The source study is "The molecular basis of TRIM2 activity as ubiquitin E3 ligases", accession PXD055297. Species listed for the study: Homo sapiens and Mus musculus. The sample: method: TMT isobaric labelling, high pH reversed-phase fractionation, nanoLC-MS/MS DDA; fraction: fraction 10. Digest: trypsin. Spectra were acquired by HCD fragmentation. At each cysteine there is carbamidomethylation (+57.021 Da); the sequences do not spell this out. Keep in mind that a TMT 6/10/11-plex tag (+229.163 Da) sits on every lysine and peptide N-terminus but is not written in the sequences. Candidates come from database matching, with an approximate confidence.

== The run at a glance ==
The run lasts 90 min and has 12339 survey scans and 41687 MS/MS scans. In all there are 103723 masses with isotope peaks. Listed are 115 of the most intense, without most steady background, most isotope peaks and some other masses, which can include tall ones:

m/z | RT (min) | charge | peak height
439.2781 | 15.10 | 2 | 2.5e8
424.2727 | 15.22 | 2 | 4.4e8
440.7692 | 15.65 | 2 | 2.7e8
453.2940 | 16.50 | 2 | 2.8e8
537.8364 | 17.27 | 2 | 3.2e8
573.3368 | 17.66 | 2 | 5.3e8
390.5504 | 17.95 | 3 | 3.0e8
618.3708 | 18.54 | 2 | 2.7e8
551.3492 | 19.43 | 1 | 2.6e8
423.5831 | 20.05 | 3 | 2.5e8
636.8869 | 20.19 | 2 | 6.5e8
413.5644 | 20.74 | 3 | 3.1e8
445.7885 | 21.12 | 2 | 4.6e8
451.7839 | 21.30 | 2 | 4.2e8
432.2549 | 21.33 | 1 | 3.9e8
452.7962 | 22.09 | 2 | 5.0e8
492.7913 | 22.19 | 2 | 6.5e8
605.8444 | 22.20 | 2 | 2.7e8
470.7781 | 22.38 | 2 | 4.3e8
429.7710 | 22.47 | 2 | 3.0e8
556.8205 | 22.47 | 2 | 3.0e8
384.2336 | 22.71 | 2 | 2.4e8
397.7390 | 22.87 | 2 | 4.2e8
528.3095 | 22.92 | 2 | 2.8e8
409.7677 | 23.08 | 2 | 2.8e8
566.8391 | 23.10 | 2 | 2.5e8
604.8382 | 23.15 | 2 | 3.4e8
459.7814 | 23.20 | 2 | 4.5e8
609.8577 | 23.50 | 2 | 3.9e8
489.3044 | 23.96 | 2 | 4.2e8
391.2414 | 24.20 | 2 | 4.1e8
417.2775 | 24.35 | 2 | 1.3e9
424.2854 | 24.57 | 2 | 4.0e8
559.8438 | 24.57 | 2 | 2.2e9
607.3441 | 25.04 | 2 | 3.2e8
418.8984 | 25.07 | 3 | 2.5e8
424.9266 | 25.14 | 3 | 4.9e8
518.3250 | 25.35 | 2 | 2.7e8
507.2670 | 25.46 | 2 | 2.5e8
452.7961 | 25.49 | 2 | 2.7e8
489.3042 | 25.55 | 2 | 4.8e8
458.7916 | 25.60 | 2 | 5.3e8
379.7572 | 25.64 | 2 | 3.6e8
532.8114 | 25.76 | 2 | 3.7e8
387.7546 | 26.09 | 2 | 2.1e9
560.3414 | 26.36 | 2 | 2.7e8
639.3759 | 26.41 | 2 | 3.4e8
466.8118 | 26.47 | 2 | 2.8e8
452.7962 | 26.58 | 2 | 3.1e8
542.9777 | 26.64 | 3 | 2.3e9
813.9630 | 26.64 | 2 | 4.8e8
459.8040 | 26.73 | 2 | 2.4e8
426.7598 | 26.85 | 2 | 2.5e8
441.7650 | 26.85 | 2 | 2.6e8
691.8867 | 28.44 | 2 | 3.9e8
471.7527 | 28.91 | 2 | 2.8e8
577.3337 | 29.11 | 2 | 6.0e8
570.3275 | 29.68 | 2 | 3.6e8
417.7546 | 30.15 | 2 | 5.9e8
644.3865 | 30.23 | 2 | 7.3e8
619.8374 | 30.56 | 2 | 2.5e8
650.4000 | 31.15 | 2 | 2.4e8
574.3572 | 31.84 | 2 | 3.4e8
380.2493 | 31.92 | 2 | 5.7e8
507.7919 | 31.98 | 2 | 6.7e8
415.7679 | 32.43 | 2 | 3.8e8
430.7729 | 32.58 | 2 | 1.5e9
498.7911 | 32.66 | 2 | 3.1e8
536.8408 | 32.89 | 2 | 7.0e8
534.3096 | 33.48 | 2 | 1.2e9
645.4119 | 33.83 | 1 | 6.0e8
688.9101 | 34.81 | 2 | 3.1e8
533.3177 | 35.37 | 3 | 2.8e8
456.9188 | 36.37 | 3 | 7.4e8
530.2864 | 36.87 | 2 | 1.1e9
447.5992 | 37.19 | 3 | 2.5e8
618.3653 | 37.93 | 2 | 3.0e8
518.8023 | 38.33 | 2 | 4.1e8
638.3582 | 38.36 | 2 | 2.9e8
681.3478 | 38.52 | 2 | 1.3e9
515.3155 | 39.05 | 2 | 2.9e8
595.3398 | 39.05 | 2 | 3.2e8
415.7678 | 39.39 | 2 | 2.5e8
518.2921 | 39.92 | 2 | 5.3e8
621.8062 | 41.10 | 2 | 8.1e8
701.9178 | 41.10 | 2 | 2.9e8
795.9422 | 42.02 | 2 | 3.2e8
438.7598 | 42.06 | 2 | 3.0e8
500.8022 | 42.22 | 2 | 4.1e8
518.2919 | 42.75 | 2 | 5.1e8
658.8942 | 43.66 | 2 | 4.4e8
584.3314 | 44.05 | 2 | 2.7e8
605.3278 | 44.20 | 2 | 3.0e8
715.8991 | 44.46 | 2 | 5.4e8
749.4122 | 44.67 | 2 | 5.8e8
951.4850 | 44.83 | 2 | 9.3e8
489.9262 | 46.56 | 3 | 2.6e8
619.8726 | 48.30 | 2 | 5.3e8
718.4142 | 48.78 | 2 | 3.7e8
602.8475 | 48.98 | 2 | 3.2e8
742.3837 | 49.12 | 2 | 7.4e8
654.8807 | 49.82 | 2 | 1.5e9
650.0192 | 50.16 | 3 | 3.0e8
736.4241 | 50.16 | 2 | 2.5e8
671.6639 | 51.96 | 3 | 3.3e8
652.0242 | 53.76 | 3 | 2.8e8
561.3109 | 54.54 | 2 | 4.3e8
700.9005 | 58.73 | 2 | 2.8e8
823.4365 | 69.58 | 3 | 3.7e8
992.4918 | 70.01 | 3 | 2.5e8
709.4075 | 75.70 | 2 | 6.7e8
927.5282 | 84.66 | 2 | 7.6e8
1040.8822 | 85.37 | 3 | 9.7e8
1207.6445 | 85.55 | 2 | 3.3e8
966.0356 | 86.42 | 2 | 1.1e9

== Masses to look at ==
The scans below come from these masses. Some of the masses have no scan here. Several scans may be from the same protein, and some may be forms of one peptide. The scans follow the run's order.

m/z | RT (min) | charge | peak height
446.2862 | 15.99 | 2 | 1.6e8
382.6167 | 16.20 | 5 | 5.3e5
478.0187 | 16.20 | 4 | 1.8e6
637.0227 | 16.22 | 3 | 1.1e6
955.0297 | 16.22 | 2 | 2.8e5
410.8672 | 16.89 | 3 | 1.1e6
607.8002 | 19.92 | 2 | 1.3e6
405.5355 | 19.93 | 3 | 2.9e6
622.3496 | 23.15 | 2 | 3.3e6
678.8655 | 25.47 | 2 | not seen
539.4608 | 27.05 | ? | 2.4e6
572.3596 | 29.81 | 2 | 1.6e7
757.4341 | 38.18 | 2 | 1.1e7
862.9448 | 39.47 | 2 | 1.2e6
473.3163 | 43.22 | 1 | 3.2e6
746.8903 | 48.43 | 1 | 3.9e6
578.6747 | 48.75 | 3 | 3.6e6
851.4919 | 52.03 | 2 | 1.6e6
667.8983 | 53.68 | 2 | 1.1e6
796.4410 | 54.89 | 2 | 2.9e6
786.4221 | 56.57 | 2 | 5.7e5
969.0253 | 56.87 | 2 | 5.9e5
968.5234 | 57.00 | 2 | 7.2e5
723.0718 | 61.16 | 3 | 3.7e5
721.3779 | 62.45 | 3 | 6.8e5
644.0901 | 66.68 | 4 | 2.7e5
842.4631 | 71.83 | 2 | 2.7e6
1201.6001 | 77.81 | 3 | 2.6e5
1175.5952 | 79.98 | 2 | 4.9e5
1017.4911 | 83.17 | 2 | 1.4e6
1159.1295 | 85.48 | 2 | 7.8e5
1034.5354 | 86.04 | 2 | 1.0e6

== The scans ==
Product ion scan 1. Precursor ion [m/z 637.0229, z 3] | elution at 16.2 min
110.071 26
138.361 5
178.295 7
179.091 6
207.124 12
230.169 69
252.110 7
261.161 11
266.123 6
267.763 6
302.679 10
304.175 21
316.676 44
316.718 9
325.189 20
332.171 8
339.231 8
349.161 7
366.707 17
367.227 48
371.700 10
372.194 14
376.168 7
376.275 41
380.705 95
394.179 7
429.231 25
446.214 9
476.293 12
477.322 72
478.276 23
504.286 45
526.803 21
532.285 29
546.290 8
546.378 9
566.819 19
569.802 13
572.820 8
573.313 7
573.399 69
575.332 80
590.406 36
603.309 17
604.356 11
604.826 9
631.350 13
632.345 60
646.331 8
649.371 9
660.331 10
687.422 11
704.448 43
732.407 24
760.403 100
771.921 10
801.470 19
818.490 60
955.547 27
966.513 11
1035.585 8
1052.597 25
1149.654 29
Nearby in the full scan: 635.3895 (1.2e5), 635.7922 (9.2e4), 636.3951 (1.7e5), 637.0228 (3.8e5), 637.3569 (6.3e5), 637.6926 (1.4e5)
Identified fragments: 760.403 b4, 380.705 b4 2+, 575.332 y8 2+, 477.322 y2, 230.169 intact tag, 632.345 b3, 818.490 y5, 367.227 b1, 504.286 b2, 316.676 b3 2+, 704.448 y4, 376.275 y1, 590.406 y3, 1149.654 y8, 955.547 y6, 110.071 imm H, 429.231 b5 2+, 1052.597 y7, 732.407 a4, 478.276 y6 2+, 526.803 y7 2+, 801.470 y5-NH3, 566.819 y8-NH3 2+, 603.309 b8 2+, 372.194 b4-NH3 2+, 631.350 prec-NH3 3+, 476.293 a2, 604.356 a3, 687.422 y4-NH3, 371.700 b4-H2O 2+, 771.921 y11 2+, 660.331 b9 2+, 446.214 internal-PPHN, 332.171 internal-PPH, 546.290 b7 2+, 339.231 a1, 1035.585 y7-NH3, 394.179 internal-HQQ, 252.110 internal-HN, 349.161 internal-PHN, 266.123 internal-HQ
Best match: HHQQPPHNNLTK
Match probability: 99%
Protein: Pleckstrin homology domain-containing family A member 6 (Plekha6, Q7TQG1)

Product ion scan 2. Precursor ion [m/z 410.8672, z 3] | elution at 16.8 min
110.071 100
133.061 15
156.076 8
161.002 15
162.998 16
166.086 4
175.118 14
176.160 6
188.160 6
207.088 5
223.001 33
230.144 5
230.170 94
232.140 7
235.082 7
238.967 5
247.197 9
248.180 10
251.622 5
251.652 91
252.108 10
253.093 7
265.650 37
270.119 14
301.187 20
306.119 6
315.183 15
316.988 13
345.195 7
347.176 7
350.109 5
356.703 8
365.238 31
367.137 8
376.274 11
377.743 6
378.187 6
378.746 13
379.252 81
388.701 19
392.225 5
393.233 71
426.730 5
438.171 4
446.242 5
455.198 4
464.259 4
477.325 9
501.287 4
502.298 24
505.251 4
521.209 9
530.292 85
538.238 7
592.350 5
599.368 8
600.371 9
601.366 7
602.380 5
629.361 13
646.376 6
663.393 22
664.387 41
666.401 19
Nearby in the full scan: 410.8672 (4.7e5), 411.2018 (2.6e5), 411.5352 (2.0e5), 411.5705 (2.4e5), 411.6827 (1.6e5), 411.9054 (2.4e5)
Identified fragments: 110.071 imm H, 230.170 intact tag, 530.292 b2, 393.233 b1, 265.650 b2 2+, 365.238 a1, 502.298 a2, 388.701 b4 2+, 133.061 y1, 315.183 b3 2+, 270.119 y2, 629.361 b3, 252.108 y2-H2O, 367.137 y3-NH3, 601.366 a3, 253.093 y2-NH3, 538.238 y5-CH4SO, 455.198 y4, 438.171 y4-NH3
Best match: YHVM(ox)ANHN
Match probability: 99%
Protein: Zinc finger protein 512 (Znf512, Q69Z99)

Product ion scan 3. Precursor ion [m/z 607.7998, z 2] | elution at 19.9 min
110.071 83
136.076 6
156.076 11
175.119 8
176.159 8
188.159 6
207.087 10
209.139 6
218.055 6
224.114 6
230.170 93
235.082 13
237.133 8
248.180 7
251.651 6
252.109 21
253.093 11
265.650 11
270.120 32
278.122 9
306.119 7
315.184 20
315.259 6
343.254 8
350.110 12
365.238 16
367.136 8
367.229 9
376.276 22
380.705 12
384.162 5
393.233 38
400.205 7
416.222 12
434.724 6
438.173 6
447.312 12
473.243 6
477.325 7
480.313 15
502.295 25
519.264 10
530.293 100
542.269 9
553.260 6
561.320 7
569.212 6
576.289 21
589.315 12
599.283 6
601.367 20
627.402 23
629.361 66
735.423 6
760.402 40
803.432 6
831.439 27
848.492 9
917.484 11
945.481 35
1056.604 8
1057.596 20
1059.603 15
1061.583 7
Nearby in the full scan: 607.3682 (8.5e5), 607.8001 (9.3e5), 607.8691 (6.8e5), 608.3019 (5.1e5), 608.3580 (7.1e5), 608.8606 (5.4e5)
Against scan 2, this peptide measures about 15.99 Da lighter. The peaks in common include scan 2's b1, b2, b3 and y2. Moved by the same mass, divided by the ion's charge: that scan's b4 2+ to 380.705.
Identified fragments: 530.293 b2, 230.170 intact tag, 110.071 imm H, 629.361 b3, 760.402 b4, 393.233 b1, 945.481 b6, 270.120 y2, 831.439 b5, 502.295 a2, 252.109 y2-H2O, 601.367 a3, 365.238 a1, 380.705 b4 2+, 416.222 b5 2+, 917.484 a6, 253.093 y2-NH3, 237.133 internal-HV, 367.136 y3-NH3, 569.212 y5-NH3, 599.283 prec-NH3 2+, 136.076 imm Y, 473.243 b6 2+, 438.173 y4-NH3, 209.139 internal-HV-CO, 384.162 y3
Best match: YHVMANHN
Match probability: 98%
Protein: Zinc finger protein 512 (Znf512, Q69Z99)

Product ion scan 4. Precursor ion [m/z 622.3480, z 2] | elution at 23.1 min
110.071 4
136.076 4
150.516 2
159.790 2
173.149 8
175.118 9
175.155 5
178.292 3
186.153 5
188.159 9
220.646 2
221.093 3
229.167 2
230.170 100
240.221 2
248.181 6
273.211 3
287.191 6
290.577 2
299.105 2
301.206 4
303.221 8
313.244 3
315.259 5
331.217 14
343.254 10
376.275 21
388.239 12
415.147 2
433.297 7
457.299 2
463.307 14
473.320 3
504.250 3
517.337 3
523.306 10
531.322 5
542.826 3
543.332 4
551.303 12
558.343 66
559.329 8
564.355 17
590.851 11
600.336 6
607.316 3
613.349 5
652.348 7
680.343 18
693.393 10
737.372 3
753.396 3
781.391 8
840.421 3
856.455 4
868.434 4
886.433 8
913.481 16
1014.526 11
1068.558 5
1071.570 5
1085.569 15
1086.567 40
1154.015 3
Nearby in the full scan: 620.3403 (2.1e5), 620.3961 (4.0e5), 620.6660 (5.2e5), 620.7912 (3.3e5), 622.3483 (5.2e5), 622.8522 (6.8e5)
Identified fragments: 230.170 intact tag, 376.275 y1, 680.343 b4, 564.355 y3, 913.481 y6, 463.307 y2, 331.217 b1, 388.239 b2, 551.303 b3, 523.306 a3, 693.393 y4, 303.221 a1, 781.391 b5, 652.348 a4, 613.349 prec-H2O 2+, 856.455 y5, 136.076 imm Y, 753.396 a5
Best match: TGYETSK
Match probability: 99%
Protein: Pleckstrin homology domain-containing family A member 6 (Plekha6, Q7TQG1)

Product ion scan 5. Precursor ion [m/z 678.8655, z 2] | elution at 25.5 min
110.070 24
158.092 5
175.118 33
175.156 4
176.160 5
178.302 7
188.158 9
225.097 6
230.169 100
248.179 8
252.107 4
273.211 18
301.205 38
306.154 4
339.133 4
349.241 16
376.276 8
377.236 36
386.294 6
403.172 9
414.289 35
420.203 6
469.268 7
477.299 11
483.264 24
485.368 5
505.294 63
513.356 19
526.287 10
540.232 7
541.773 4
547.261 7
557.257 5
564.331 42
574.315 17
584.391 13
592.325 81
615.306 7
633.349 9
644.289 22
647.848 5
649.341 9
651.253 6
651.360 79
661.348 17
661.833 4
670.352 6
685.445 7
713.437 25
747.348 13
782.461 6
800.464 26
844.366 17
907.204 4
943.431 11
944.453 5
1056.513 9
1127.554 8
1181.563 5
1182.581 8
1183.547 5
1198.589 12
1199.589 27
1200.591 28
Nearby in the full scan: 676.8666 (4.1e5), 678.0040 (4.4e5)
Identified fragments: 230.169 intact tag, 301.205 b1, 414.289 b2, 175.118 y1, 800.464 b6, 713.437 b5, 110.070 imm H, 644.289 y5, 513.356 b3, 273.211 a1, 844.366 y7, 584.391 b4, 943.431 y8, 526.287 b8 2+, 1056.513 y9, 403.172 y3-NH3, 540.232 y4-NH3, 469.268 b7 2+, 420.203 y3, 670.352 prec-NH3 2+, 782.461 b6-H2O, 386.294 a2, 557.257 y4, 158.092 y1-NH3, 485.368 a3, 306.154 y2
Best match: ALVAESHNMR
Match probability: 99%
Protein: RNA polymerase-associated protein RTF1 homolog (Rtf1, A2AQ19)

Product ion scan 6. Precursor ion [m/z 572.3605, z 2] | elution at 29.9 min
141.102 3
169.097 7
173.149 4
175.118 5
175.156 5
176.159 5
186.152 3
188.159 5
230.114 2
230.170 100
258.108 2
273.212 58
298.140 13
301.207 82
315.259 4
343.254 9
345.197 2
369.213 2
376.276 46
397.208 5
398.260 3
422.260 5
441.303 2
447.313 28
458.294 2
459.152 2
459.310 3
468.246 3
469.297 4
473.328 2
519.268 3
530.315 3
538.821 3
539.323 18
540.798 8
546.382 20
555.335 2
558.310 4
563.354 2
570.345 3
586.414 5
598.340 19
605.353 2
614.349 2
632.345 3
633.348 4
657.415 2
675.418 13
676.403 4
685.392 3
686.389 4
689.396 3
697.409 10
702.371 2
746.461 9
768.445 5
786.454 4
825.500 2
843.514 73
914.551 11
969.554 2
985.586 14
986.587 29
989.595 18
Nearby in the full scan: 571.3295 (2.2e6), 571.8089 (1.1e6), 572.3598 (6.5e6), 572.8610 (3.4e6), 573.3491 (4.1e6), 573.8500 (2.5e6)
Identified fragments: 230.170 intact tag, 301.207 b1, 843.514 y6, 273.212 a1, 376.276 y1, 447.313 y2, 546.382 y3, 598.340 b4, 675.418 y4, 298.140 internal-PAE, 697.409 b5, 746.461 y5, 169.097 internal-PA, 768.445 b6, 422.260 y6 2+, 397.208 internal-PAEV, 469.297 b3, 398.260 b2, 570.345 a4, 468.246 internal-PAEVA, 141.102 internal-PA-CO, 441.303 a3, 563.354 prec-H2O 2+, 825.500 y6-H2O, 657.415 y4-H2O
Best match: APAEVAK
Match probability: 99%
Protein: Splicing factor, arginine/serine-rich 19 (Scaf1, Q5U4C3)

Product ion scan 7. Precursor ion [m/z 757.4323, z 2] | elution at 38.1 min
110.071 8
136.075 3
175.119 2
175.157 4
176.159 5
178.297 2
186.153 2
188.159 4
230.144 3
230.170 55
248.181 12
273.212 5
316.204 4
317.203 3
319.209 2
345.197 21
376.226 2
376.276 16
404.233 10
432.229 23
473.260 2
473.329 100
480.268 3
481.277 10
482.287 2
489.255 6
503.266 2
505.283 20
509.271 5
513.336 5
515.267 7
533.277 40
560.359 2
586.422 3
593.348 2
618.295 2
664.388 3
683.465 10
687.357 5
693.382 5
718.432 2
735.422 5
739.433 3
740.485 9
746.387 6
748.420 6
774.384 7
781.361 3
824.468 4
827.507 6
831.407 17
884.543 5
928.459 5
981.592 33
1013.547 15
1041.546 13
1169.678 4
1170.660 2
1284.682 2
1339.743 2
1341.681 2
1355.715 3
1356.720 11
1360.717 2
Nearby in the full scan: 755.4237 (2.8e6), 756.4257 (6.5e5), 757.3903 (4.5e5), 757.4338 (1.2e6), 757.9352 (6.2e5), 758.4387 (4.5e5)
Identified fragments: 473.329 y2, 230.170 intact tag, 533.277 b3, 981.592 y8, 432.229 b2, 345.197 b1, 505.283 a3, 831.407 b7, 376.276 y1, 1013.547 a9, 1041.546 b9, 683.465 y4, 404.233 a2, 740.485 y5, 774.384 b6, 515.267 b3-H2O, 746.387 a6, 884.543 y7, 687.357 b5, 509.271 internal-PGSGPL, 928.459 b8, 1169.678 y10, 317.203 a1
Best match: DSTPGSGPLPK
Match probability: 99%
Protein: Splicing factor, arginine/serine-rich 19 (Scaf1, Q5U4C3)

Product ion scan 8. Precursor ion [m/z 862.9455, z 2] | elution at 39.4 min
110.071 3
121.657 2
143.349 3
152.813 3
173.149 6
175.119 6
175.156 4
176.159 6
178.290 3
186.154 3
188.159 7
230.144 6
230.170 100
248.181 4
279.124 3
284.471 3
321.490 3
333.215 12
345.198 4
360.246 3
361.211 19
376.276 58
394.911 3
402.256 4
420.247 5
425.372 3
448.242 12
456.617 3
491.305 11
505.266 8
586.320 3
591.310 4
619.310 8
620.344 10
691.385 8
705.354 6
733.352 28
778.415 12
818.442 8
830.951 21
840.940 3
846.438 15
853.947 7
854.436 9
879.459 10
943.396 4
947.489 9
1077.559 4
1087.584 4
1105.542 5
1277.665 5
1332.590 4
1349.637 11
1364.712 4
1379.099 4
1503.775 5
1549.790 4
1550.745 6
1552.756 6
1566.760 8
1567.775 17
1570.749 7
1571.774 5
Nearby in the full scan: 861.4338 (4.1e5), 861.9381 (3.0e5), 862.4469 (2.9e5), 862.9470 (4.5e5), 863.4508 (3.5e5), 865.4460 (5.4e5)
Identified fragments: 230.170 intact tag, 376.276 y1, 733.352 b5, 361.211 b1, 846.438 b6, 448.242 b2, 333.215 a1, 778.415 y5, 1349.637 b11, 491.305 y2, 620.344 y3, 879.459 y6, 854.436 prec-NH3 2+, 947.489 b7, 505.266 b3, 619.310 b4, 818.442 a6, 691.385 y4, 853.947 prec-H2O 2+, 705.354 a5, 420.247 a2, 1277.665 y10, 1105.542 b9, 1364.712 y11, 1332.590 b11-NH3, 1077.559 a9
Best match: MSGNNLTSAEDK
Match probability: 99%
Protein: Bromodomain and WD repeat-containing protein 3 (Brwd3, A2AHJ4)

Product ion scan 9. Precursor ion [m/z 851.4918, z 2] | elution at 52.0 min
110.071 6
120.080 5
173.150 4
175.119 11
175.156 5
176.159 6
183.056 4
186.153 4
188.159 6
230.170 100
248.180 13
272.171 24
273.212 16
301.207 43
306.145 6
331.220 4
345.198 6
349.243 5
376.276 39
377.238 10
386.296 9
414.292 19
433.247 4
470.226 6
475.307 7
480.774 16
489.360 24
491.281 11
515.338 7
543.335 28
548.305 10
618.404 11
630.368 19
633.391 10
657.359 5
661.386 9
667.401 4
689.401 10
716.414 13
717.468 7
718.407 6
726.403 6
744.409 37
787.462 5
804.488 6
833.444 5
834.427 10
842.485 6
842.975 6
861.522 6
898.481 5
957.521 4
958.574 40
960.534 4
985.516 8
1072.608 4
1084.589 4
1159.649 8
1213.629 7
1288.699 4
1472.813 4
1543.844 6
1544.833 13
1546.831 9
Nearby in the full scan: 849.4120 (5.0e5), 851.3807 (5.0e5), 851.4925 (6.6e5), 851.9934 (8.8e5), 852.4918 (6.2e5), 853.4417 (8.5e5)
Identified fragments: 230.170 intact tag, 301.207 b1, 958.574 y7, 376.276 y1, 744.409 b5, 543.335 b3, 489.360 y2, 630.368 b4, 414.292 b2, 273.212 a1, 716.414 a5, 618.404 y3, 386.296 a2, 1159.649 y9, 985.516 b8, 515.338 a3, 1213.629 b10, 717.468 y4, 861.522 y6, 842.975 prec-NH3 2+, 726.403 b5-H2O, 842.485 prec-H2O 2+, 470.226 internal-PGSVE, 898.481 b7, 957.521 a8, 1084.589 b9, 1072.608 y8, 1288.699 y10
Best match: AIESNPGSVELK
Match probability: 99%
Protein: Nuclear exosome regulator NRDE2 (Nrde2, Q80XC6)

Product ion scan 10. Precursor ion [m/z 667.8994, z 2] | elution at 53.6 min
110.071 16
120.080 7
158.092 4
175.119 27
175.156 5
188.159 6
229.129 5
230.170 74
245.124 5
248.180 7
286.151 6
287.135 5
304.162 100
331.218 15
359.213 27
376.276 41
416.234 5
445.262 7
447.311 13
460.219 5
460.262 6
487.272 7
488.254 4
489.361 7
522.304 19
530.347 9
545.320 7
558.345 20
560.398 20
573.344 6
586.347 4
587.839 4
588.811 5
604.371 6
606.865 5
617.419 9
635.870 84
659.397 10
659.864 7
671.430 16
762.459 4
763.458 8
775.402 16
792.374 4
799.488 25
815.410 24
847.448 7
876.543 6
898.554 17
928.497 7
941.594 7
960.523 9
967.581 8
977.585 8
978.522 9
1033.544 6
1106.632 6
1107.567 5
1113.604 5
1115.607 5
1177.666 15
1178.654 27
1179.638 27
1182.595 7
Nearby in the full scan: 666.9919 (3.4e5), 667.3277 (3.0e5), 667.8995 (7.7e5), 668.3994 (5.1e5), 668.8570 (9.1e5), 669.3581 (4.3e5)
Identified fragments: 230.170 intact tag, 376.276 y1, 359.213 b1, 560.398 y3, 775.402 b5, 331.218 a1, 489.361 y2, 460.262 b2, 573.344 b3, 762.459 y5
Best match: ETLSDALK
Match probability: 80%
Could also be: another sequence or form 20%
Protein: Nuclear exosome regulator NRDE2 (Nrde2, Q80XC6), if the peptide is right

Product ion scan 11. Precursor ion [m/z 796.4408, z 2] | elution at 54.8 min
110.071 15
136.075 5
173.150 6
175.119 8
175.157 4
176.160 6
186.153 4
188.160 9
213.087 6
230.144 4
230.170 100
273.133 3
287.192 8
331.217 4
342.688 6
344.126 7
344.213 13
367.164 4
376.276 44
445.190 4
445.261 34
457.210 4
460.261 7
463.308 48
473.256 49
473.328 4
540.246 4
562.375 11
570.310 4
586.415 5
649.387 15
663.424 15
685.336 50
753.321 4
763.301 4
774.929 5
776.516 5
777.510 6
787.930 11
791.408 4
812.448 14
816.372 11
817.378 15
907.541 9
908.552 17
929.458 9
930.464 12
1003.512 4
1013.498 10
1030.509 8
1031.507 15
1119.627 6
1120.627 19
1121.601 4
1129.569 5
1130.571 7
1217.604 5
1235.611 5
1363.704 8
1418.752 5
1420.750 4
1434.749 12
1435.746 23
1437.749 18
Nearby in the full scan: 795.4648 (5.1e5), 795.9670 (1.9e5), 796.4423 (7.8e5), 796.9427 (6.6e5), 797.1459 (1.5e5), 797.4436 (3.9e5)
Identified fragments: 230.170 intact tag, 685.336 b5, 473.256 b3, 463.308 y2, 376.276 y1, 445.261 a3, 663.424 y4, 344.213 b2, 562.375 y3, 816.372 b6, 787.930 prec-NH3 2+, 907.541 y6, 929.458 b7, 287.192 b1, 1030.509 b8, 344.126 internal-PDM, 1119.627 y8, 213.087 internal-PD, 1129.569 b9, 570.310 b4, 457.210 internal-PDML
Best match: GGEPDMLTVSK
Match probability: 99%
Protein: Nucleolar GTP-binding protein 2 (Gnl2, Q99LH1)

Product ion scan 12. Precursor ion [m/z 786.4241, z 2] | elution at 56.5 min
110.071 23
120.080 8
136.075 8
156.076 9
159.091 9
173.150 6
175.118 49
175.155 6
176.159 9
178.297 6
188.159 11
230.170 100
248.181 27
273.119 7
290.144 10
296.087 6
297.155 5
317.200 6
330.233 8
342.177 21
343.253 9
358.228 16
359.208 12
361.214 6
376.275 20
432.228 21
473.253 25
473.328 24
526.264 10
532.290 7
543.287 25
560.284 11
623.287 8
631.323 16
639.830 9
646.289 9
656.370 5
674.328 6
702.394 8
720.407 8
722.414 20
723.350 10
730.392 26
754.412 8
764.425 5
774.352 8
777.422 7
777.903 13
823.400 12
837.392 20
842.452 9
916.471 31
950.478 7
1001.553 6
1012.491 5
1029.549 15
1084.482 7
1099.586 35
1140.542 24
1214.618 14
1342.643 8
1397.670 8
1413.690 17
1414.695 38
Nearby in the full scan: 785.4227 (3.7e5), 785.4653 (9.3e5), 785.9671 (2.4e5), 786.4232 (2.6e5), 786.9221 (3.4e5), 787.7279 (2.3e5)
Identified fragments: 230.170 intact tag, 175.118 y1, 1099.586 y10, 916.471 b6, 730.392 b5, 473.253 b2, 543.287 y5, 342.177 y3-NH3, 631.323 b4, 358.228 b1, 1029.549 b7, 1214.618 y11, 777.903 prec-NH3 2+, 526.264 y5-NH3, 842.452 y7, 159.091 imm W, 330.233 a1, 702.394 a5, 777.422 prec-H2O 2+, 1001.553 a7, 656.370 y6
Best match: QDGTVWIPSPSR
Match probability: 99%
Protein: Pleckstrin homology domain-containing family A member 6 (Plekha6, Q7TQG1)

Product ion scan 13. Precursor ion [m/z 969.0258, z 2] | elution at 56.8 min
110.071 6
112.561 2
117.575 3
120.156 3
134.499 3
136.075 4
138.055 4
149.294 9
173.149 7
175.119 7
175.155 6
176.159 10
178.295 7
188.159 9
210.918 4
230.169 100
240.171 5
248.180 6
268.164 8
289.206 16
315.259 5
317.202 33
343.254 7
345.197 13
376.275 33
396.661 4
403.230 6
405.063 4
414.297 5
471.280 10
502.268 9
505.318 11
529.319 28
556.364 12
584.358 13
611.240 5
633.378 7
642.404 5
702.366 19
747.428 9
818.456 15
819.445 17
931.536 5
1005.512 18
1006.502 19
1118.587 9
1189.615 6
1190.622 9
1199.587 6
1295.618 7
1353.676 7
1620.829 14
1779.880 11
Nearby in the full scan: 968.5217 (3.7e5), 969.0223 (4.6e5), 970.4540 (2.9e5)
Identified fragments: 230.169 intact tag, 376.275 y1, 317.202 b1, 1005.512 y7, 819.445 y5, 289.206 a1, 818.456 b6, 584.358 b4, 556.364 a4, 505.318 y2, 471.280 b3, 1118.587 y8, 747.428 b5, 1190.622 y9 isotope, 502.268 internal-PGIYA, 268.164 internal-PGI, 633.378 y3, 1189.615 y9, 931.536 b7, 136.075 imm Y
Best match: SPGIYALGEGEQEK picked at isotope +1
Match probability: 99%
Protein: Nuclear exosome regulator NRDE2 (Nrde2, Q80XC6)

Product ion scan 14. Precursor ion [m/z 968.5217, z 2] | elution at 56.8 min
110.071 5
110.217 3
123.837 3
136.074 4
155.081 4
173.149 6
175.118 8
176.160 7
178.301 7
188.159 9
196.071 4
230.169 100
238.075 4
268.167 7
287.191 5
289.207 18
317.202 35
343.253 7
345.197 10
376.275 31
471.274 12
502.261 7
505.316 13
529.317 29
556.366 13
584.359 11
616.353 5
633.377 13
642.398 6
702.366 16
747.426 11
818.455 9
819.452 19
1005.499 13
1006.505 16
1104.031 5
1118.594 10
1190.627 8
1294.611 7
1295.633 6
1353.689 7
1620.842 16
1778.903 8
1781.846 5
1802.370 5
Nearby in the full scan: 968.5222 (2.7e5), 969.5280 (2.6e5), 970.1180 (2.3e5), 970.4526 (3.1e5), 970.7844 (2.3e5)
Identified fragments: 230.169 intact tag, 317.202 b1, 376.275 y1, 289.207 a1, 633.377 y3, 505.316 y2, 556.366 a4, 1005.499 y7, 471.274 b3, 747.426 b5, 584.359 b4, 1118.594 y8, 818.455 b6, 268.167 internal-PGI, 502.261 internal-PGIYA, 616.353 y3-NH3, 136.074 imm Y
Best match: SPGIYALGEGEQEK
Match probability: 99%
Protein: Nuclear exosome regulator NRDE2 (Nrde2, Q80XC6)

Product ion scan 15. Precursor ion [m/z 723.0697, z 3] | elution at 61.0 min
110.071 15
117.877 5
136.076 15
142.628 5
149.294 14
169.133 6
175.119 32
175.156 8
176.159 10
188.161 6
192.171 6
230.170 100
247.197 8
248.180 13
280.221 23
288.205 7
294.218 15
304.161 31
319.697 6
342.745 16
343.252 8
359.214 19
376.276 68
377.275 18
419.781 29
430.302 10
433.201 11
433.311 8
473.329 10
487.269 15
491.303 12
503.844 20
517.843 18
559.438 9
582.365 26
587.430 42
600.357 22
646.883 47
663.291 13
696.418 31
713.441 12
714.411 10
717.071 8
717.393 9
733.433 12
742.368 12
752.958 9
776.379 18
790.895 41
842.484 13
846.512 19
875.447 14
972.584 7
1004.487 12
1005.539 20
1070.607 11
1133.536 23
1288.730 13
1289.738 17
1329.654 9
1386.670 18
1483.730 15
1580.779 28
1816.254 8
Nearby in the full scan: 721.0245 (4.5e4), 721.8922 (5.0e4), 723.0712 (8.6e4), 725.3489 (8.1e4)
Identified fragments: 230.170 intact tag, 646.883 b8 2+, 587.430 b1, 790.895 y14 2+, 175.119 y1, 696.418 b9 2+, 304.161 y2, 419.781 b4 2+, 1580.779 y14, 582.365 b7 2+, 1133.536 y9, 517.843 b6 2+, 1386.670 y12, 776.379 y6, 342.745 b2 2+, 294.218 b1 2+, 1483.730 y13, 875.447 y7, 663.291 y5, 1004.487 y8, 742.368 y13 2+, 433.201 y3, 559.438 a1, 1329.654 y11, 717.393 prec-NH3 3+, 752.958 b10 2+, 717.071 prec-H2O 3+
Best match: KPPGPVEEVLTEEER
Match probability: 99%
Protein: Transport and Golgi organization protein 6 homolog (Tango6, Q8C3S2)
Likely also present: EQIIELDK/2 at m/z 723.43, with 376.276 y1, 487.269 b2, 491.303 y2, 600.357 b3, 713.441 b4, 733.433 y4, 842.484 b5, 846.512 y5

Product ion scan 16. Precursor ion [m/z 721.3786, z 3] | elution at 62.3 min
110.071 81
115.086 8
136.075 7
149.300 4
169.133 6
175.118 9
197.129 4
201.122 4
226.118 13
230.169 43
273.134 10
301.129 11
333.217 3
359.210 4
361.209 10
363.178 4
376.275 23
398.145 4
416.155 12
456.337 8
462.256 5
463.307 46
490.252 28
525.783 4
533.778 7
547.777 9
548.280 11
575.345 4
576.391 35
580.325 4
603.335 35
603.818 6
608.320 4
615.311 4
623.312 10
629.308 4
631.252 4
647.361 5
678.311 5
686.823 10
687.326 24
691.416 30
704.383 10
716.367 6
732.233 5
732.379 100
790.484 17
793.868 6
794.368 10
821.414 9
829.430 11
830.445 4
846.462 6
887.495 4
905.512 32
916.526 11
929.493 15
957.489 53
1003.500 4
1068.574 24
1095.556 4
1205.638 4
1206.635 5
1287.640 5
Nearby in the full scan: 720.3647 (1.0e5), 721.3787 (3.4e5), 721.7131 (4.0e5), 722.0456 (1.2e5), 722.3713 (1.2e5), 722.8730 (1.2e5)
Identified fragments: 732.379 b4, 110.071 imm H, 957.489 b6, 463.307 y2, 230.169 intact tag, 603.335 b3, 576.391 y3, 905.512 y6, 691.416 y4, 490.252 b2, 1068.574 y7, 376.275 y1, 790.484 y5, 929.493 a6, 226.118 internal-PQ, 416.155 internal-HYD, 548.280 b7 2+ isotope, 829.430 b5, 301.129 internal-HY, 273.134 internal-HY-CO, 704.383 a4, 794.368 b11 2+ isotope, 361.209 b1, 686.823 b9 2+, 547.777 b7 2+, 136.075 imm Y, 793.868 b11 2+, 462.256 a2, 678.311 b9-NH3 2+, 1206.635 y8 isotope, 201.122 internal-IS, 1205.638 y8, 363.178 internal-PQH, 525.783 y7-H2O 2+, 629.308 b8 2+, 575.345 a3, 887.495 y6-H2O, 333.217 a1
Best match: MELEPQHYDVDISK
Match probability: 99%
Protein: Pleckstrin homology domain-containing family A member 6 (Plekha6, Q7TQG1)

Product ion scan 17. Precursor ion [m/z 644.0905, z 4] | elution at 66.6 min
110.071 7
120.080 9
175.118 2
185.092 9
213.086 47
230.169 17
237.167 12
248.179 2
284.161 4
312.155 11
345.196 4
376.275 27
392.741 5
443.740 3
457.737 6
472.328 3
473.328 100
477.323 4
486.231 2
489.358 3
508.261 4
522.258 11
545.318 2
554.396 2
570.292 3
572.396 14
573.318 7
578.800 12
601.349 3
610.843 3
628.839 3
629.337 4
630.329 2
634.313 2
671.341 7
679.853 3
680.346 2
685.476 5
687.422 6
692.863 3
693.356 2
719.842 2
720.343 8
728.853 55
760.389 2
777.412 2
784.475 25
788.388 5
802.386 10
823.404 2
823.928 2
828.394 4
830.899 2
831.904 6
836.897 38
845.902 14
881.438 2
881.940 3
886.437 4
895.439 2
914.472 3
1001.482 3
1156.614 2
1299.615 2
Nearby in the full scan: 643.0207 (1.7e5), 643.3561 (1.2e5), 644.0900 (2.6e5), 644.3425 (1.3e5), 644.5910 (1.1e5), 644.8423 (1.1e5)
Identified fragments: 473.328 y2, 728.853 b10 2+, 213.086 internal-PD, 836.897 b12-H2O 2+, 376.275 y1, 784.475 y5, 230.169 intact tag, 845.902 b12 2+, 572.396 y3, 237.167 y2 2+, 578.800 b7 2+, 522.258 b6 2+, 312.155 internal-VPD, 802.386 b11 2+, 120.080 imm F, 185.092 internal-PD-CO, 720.343 b10-NH3 2+, 671.341 b9 2+, 110.071 imm H, 457.737 b5 2+, 687.422 y4, 392.741 y5 2+, 886.437 b13-H2O 2+, 345.196 b1, 284.161 internal-SVP, 1001.482 b15 2+, 914.472 b5, 570.292 b7-NH3 2+, 719.842 b10-H2O 2+, 895.439 b13 2+, 634.313 b8-NH3 2+, 777.412 b4
Best match: DREFHELQGDFSVPDVPK
Match probability: 99%
Protein: Vam6/Vps39-like protein (Vps39, Q8R5L3)

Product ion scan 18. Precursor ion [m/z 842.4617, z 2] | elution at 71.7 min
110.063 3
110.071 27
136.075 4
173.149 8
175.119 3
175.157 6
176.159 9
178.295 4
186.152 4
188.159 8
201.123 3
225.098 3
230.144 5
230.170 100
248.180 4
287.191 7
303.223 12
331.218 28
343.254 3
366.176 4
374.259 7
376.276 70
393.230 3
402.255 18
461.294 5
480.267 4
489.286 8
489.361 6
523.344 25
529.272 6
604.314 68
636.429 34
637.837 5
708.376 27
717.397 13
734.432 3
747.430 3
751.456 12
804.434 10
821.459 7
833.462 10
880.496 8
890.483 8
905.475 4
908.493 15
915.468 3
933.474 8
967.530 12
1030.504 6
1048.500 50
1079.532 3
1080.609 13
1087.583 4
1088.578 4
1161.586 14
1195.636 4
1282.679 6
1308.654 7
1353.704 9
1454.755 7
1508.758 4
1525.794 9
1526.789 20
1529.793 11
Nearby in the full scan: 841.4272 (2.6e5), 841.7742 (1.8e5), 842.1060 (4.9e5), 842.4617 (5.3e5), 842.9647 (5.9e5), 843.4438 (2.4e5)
Identified fragments: 230.170 intact tag, 376.276 y1, 604.314 b4, 1048.500 b8, 636.429 y3, 331.218 b1, 523.344 y2, 402.255 b2, 1161.586 b9, 1080.609 y7, 717.397 b5, 967.530 y6, 303.223 a1, 751.456 y4, 804.434 b6, 833.462 prec-H2O 2+, 1353.704 y10, 489.286 b3, 933.474 b7, 880.496 y5, 1308.654 b10, 374.259 a2, 1282.679 y9, 461.294 a3, 1195.636 y8, 905.475 a7, 734.432 y4-NH3, 915.468 b7-H2O, 201.123 internal-LS
Best match: TASDLSEDLFK
Match probability: 99%
Protein: RNA polymerase-associated protein RTF1 homolog (Rtf1, A2AQ19)

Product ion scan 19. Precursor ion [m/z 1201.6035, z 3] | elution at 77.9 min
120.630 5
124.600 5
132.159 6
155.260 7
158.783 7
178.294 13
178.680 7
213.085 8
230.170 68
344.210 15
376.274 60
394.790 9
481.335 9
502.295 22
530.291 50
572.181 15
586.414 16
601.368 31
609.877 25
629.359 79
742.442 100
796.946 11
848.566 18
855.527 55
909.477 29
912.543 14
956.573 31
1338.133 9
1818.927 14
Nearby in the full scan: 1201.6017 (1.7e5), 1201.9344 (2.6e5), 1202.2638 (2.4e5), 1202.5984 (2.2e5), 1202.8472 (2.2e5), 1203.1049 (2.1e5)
Identified fragments: 742.442 b5, 629.359 b4, 230.170 intact tag, 376.274 y1, 855.527 b6, 530.291 b3, 601.368 y6-NH3 2+, 956.573 b7, 909.477 y11 2+, 609.877 y6 2+, 502.295 a3, 848.566 y3, 572.181 internal-PDEDD, 344.210 b2, 213.085 internal-PD
Best match: GGWVLITPDEDDEEPEEEDQEIKDK
Match probability: 90%
Protein: Nuclear exosome regulator NRDE2 (Nrde2, Q80XC6)

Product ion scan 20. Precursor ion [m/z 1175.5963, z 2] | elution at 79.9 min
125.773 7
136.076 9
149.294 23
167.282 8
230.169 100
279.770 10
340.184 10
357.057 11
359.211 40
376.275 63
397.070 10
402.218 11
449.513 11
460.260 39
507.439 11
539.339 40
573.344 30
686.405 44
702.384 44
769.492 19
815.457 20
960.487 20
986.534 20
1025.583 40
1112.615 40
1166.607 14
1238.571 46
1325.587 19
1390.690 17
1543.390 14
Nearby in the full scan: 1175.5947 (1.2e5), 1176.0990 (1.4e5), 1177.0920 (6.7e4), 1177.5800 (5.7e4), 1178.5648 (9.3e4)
Identified fragments: 230.169 intact tag, 376.275 y1, 1238.571 b9, 686.405 y3, 702.384 b4, 1112.615 y7, 539.339 y2, 1025.583 y6, 359.211 b1, 460.260 b2, 573.344 b3, 815.457 y4, 960.487 b7, 1325.587 b10, 1390.690 y9, 340.184 internal-PLE, 136.076 imm Y
Best match: ETLESGNYDSPLEFYK
Match probability: 99%
Protein: Bromodomain and WD repeat-containing protein 3 (Brwd3, A2AHJ4)

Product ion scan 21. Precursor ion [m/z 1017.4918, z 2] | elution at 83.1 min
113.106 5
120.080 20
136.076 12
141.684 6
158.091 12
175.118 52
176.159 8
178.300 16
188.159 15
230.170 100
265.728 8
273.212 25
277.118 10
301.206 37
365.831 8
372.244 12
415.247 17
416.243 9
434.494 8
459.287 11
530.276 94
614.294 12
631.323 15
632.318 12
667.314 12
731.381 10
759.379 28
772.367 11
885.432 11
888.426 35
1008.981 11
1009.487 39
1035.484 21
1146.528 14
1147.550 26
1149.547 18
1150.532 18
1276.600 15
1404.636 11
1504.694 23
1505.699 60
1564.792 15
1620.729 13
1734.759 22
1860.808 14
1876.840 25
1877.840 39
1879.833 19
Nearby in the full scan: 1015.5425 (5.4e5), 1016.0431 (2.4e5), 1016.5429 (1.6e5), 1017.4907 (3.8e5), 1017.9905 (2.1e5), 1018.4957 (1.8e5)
Identified fragments: 230.170 intact tag, 530.276 b3, 175.118 y1, 301.206 b1, 888.426 b6, 759.379 b5, 273.212 a1, 1504.694 y12, 1035.484 b7, 120.080 imm F, 1149.547 b8, 415.247 b2, 631.323 b4, 158.091 y1-NH3, 136.076 imm Y, 667.314 y5-H2O, 614.294 y4, 772.367 y6, 1008.981 prec-NH3 2+, 885.432 y7, 277.118 internal-EF, 731.381 a5
Best match: ANDTQEFNLSAYFER
Match probability: 99%
Protein: Dual specificity protein phosphatase 3 (Dusp3, Q9D7X3)

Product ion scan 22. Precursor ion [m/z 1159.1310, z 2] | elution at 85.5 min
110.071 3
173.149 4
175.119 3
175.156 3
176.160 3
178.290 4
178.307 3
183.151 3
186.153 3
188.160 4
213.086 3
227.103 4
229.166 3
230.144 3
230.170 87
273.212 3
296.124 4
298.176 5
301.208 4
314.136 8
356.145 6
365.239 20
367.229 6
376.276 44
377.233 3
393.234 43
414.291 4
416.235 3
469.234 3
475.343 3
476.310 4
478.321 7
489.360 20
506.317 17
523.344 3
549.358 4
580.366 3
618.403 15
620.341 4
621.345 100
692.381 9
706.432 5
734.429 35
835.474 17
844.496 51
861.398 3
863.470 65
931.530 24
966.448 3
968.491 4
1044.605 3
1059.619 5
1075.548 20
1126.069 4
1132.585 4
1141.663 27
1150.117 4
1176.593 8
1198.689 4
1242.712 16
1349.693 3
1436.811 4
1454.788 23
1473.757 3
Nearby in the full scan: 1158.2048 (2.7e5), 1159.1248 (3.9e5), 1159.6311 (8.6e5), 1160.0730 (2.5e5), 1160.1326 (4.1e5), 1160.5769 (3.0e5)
Identified fragments: 621.345 b3, 230.170 intact tag, 863.470 b5, 844.496 y5, 376.276 y1, 393.234 b1, 734.429 b4, 1141.663 y8, 931.530 y6, 1454.788 y11, 1075.548 b7, 489.360 y2, 365.239 a1, 506.317 b2, 835.474 a5, 1242.712 y9, 618.403 y3, 1176.593 b8, 314.136 internal-PDT, 478.321 a2, 356.145 internal-PEE, 706.432 a4, 298.176 internal-PLS, 227.103 internal-EP, 296.124 internal-PDT-H2O, 1150.117 prec-H2O 2+, 213.086 internal-PD, 1044.605 y7, 1473.757 b11
Best match: YIDLEPDTPLSPEELK
Match probability: 99%
Protein: Pleckstrin homology domain-containing family A member 6 (Plekha6, Q7TQG1)

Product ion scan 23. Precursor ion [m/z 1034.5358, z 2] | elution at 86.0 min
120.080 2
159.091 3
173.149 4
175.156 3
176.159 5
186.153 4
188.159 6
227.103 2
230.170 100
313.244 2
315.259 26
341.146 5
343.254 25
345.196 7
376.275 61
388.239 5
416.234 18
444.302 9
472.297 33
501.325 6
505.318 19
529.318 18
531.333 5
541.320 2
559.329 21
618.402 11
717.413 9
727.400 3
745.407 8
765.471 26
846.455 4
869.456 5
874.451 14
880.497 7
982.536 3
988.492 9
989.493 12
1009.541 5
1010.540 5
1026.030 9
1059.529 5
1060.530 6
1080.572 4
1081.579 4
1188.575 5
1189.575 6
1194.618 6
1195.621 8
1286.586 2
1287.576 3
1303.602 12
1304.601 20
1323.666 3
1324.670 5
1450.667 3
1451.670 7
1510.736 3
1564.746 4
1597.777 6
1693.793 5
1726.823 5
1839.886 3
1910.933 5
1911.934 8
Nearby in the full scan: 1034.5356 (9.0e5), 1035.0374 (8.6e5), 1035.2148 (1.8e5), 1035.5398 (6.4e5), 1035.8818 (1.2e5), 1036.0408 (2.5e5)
Identified fragments: 230.170 intact tag, 376.275 y1, 472.297 b2, 765.471 y4, 315.259 a1, 343.254 b1, 559.329 b3, 505.318 y2, 874.451 b5, 1303.602 b9, 618.402 y3, 988.492 b6, 717.413 a4, 1026.030 prec-NH3 2+, 444.302 a2, 745.407 b4, 1195.621 y8 isotope, 880.497 y5, 1060.530 b7 isotope, 1194.618 y8, 1189.575 b8 isotope, 531.333 a3, 1324.670 y9 isotope, 1188.575 b8, 1059.529 b7, 1010.540 y6 isotope, 1009.541 y6, 846.455 a5, 1081.579 y7 isotope, 1080.572 y7, 159.091 imm W, 1323.666 y9, 727.400 b4-H2O, 1450.667 b10, 541.320 b3-H2O, 120.080 imm F
Best match: IESWENAEDFLEK
Match probability: 99%
Protein: Nucleolar GTP-binding protein 2 (Gnl2, Q99LH1)

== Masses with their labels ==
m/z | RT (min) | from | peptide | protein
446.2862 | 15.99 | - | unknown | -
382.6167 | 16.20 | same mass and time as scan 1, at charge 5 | HHQQPPHNNLTK | Plekha6
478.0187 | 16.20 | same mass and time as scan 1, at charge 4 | HHQQPPHNNLTK | Plekha6
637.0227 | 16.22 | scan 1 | HHQQPPHNNLTK | Plekha6
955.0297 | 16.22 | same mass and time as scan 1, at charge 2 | HHQQPPHNNLTK | Plekha6
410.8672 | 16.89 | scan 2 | YHVM(ox)ANHN | Znf512
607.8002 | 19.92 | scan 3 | YHVMANHN | Znf512
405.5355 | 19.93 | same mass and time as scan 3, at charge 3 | YHVMANHN | Znf512
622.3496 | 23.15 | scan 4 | TGYETSK | Plekha6
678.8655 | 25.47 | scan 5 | ALVAESHNMR | Rtf1
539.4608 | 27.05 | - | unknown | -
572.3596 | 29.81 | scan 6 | APAEVAK | Scaf1
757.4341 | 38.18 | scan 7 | DSTPGSGPLPK | Scaf1
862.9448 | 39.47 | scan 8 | MSGNNLTSAEDK | Brwd3
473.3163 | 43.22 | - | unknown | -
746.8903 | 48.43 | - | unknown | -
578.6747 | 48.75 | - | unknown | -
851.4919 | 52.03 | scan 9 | AIESNPGSVELK | Nrde2
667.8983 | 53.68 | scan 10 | ETLSDALK (uncertain) | Nrde2, if the peptide is right
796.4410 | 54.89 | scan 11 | GGEPDMLTVSK | Gnl2
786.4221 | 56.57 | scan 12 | QDGTVWIPSPSR | Plekha6
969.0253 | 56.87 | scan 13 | SPGIYALGEGEQEK picked at isotope +1 | Nrde2
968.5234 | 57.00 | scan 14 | SPGIYALGEGEQEK | Nrde2
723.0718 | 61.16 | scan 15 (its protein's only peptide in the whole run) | KPPGPVEEVLTEEER | Tango6 (rests on one peptide)
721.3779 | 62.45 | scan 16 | MELEPQHYDVDISK | Plekha6
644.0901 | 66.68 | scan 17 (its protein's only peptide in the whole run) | DREFHELQGDFSVPDVPK | Vps39 (rests on one peptide)
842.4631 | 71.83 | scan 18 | TASDLSEDLFK | Rtf1
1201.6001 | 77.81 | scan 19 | GGWVLITPDEDDEEPEEEDQEIKDK | Nrde2
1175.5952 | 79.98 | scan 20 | ETLESGNYDSPLEFYK | Brwd3
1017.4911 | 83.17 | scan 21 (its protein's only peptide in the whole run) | ANDTQEFNLSAYFER | Dusp3 (rests on one peptide)
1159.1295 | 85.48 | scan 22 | YIDLEPDTPLSPEELK | Plekha6
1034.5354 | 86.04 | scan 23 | IESWENAEDFLEK | Gnl2

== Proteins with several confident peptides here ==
- Scans 1, 4, 12, 16 and 22: 5 peptides of Pleckstrin homology domain-containing family A member 6 (Plekha6, Q7TQG1). These scans cover residues 189-200, 418-429, 851-857, 1028-1041 and 1055-1070 of its 1173 residues.
- Scans 5 and 18: 2 peptides of RNA polymerase-associated protein RTF1 homolog (Rtf1, A2AQ19). These scans cover residues 583-592 and 655-665 of its 715 residues.
- Scans 6 and 7: 2 peptides of Splicing factor, arginine/serine-rich 19 (Scaf1, Q5U4C3). These scans cover residues 749-759 and 830-836 of its 1256 residues.
- Scans 8 and 20: 2 peptides of Bromodomain and WD repeat-containing protein 3 (Brwd3, A2AHJ4). These scans cover residues 409-420 and 1374-1389 of its 1799 residues.
- Scans 9, 13, 14 and 19: 3 peptides of Nuclear exosome regulator NRDE2 (Nrde2, Q80XC6). These scans cover residues 350-363, 382-393 and 557-581 of its 1172 residues. Scan 10 may belong here too.
- Scans 11 and 23: 2 peptides of Nucleolar GTP-binding protein 2 (Gnl2, Q99LH1). These scans cover residues 412-424 and 435-445 of its 728 residues.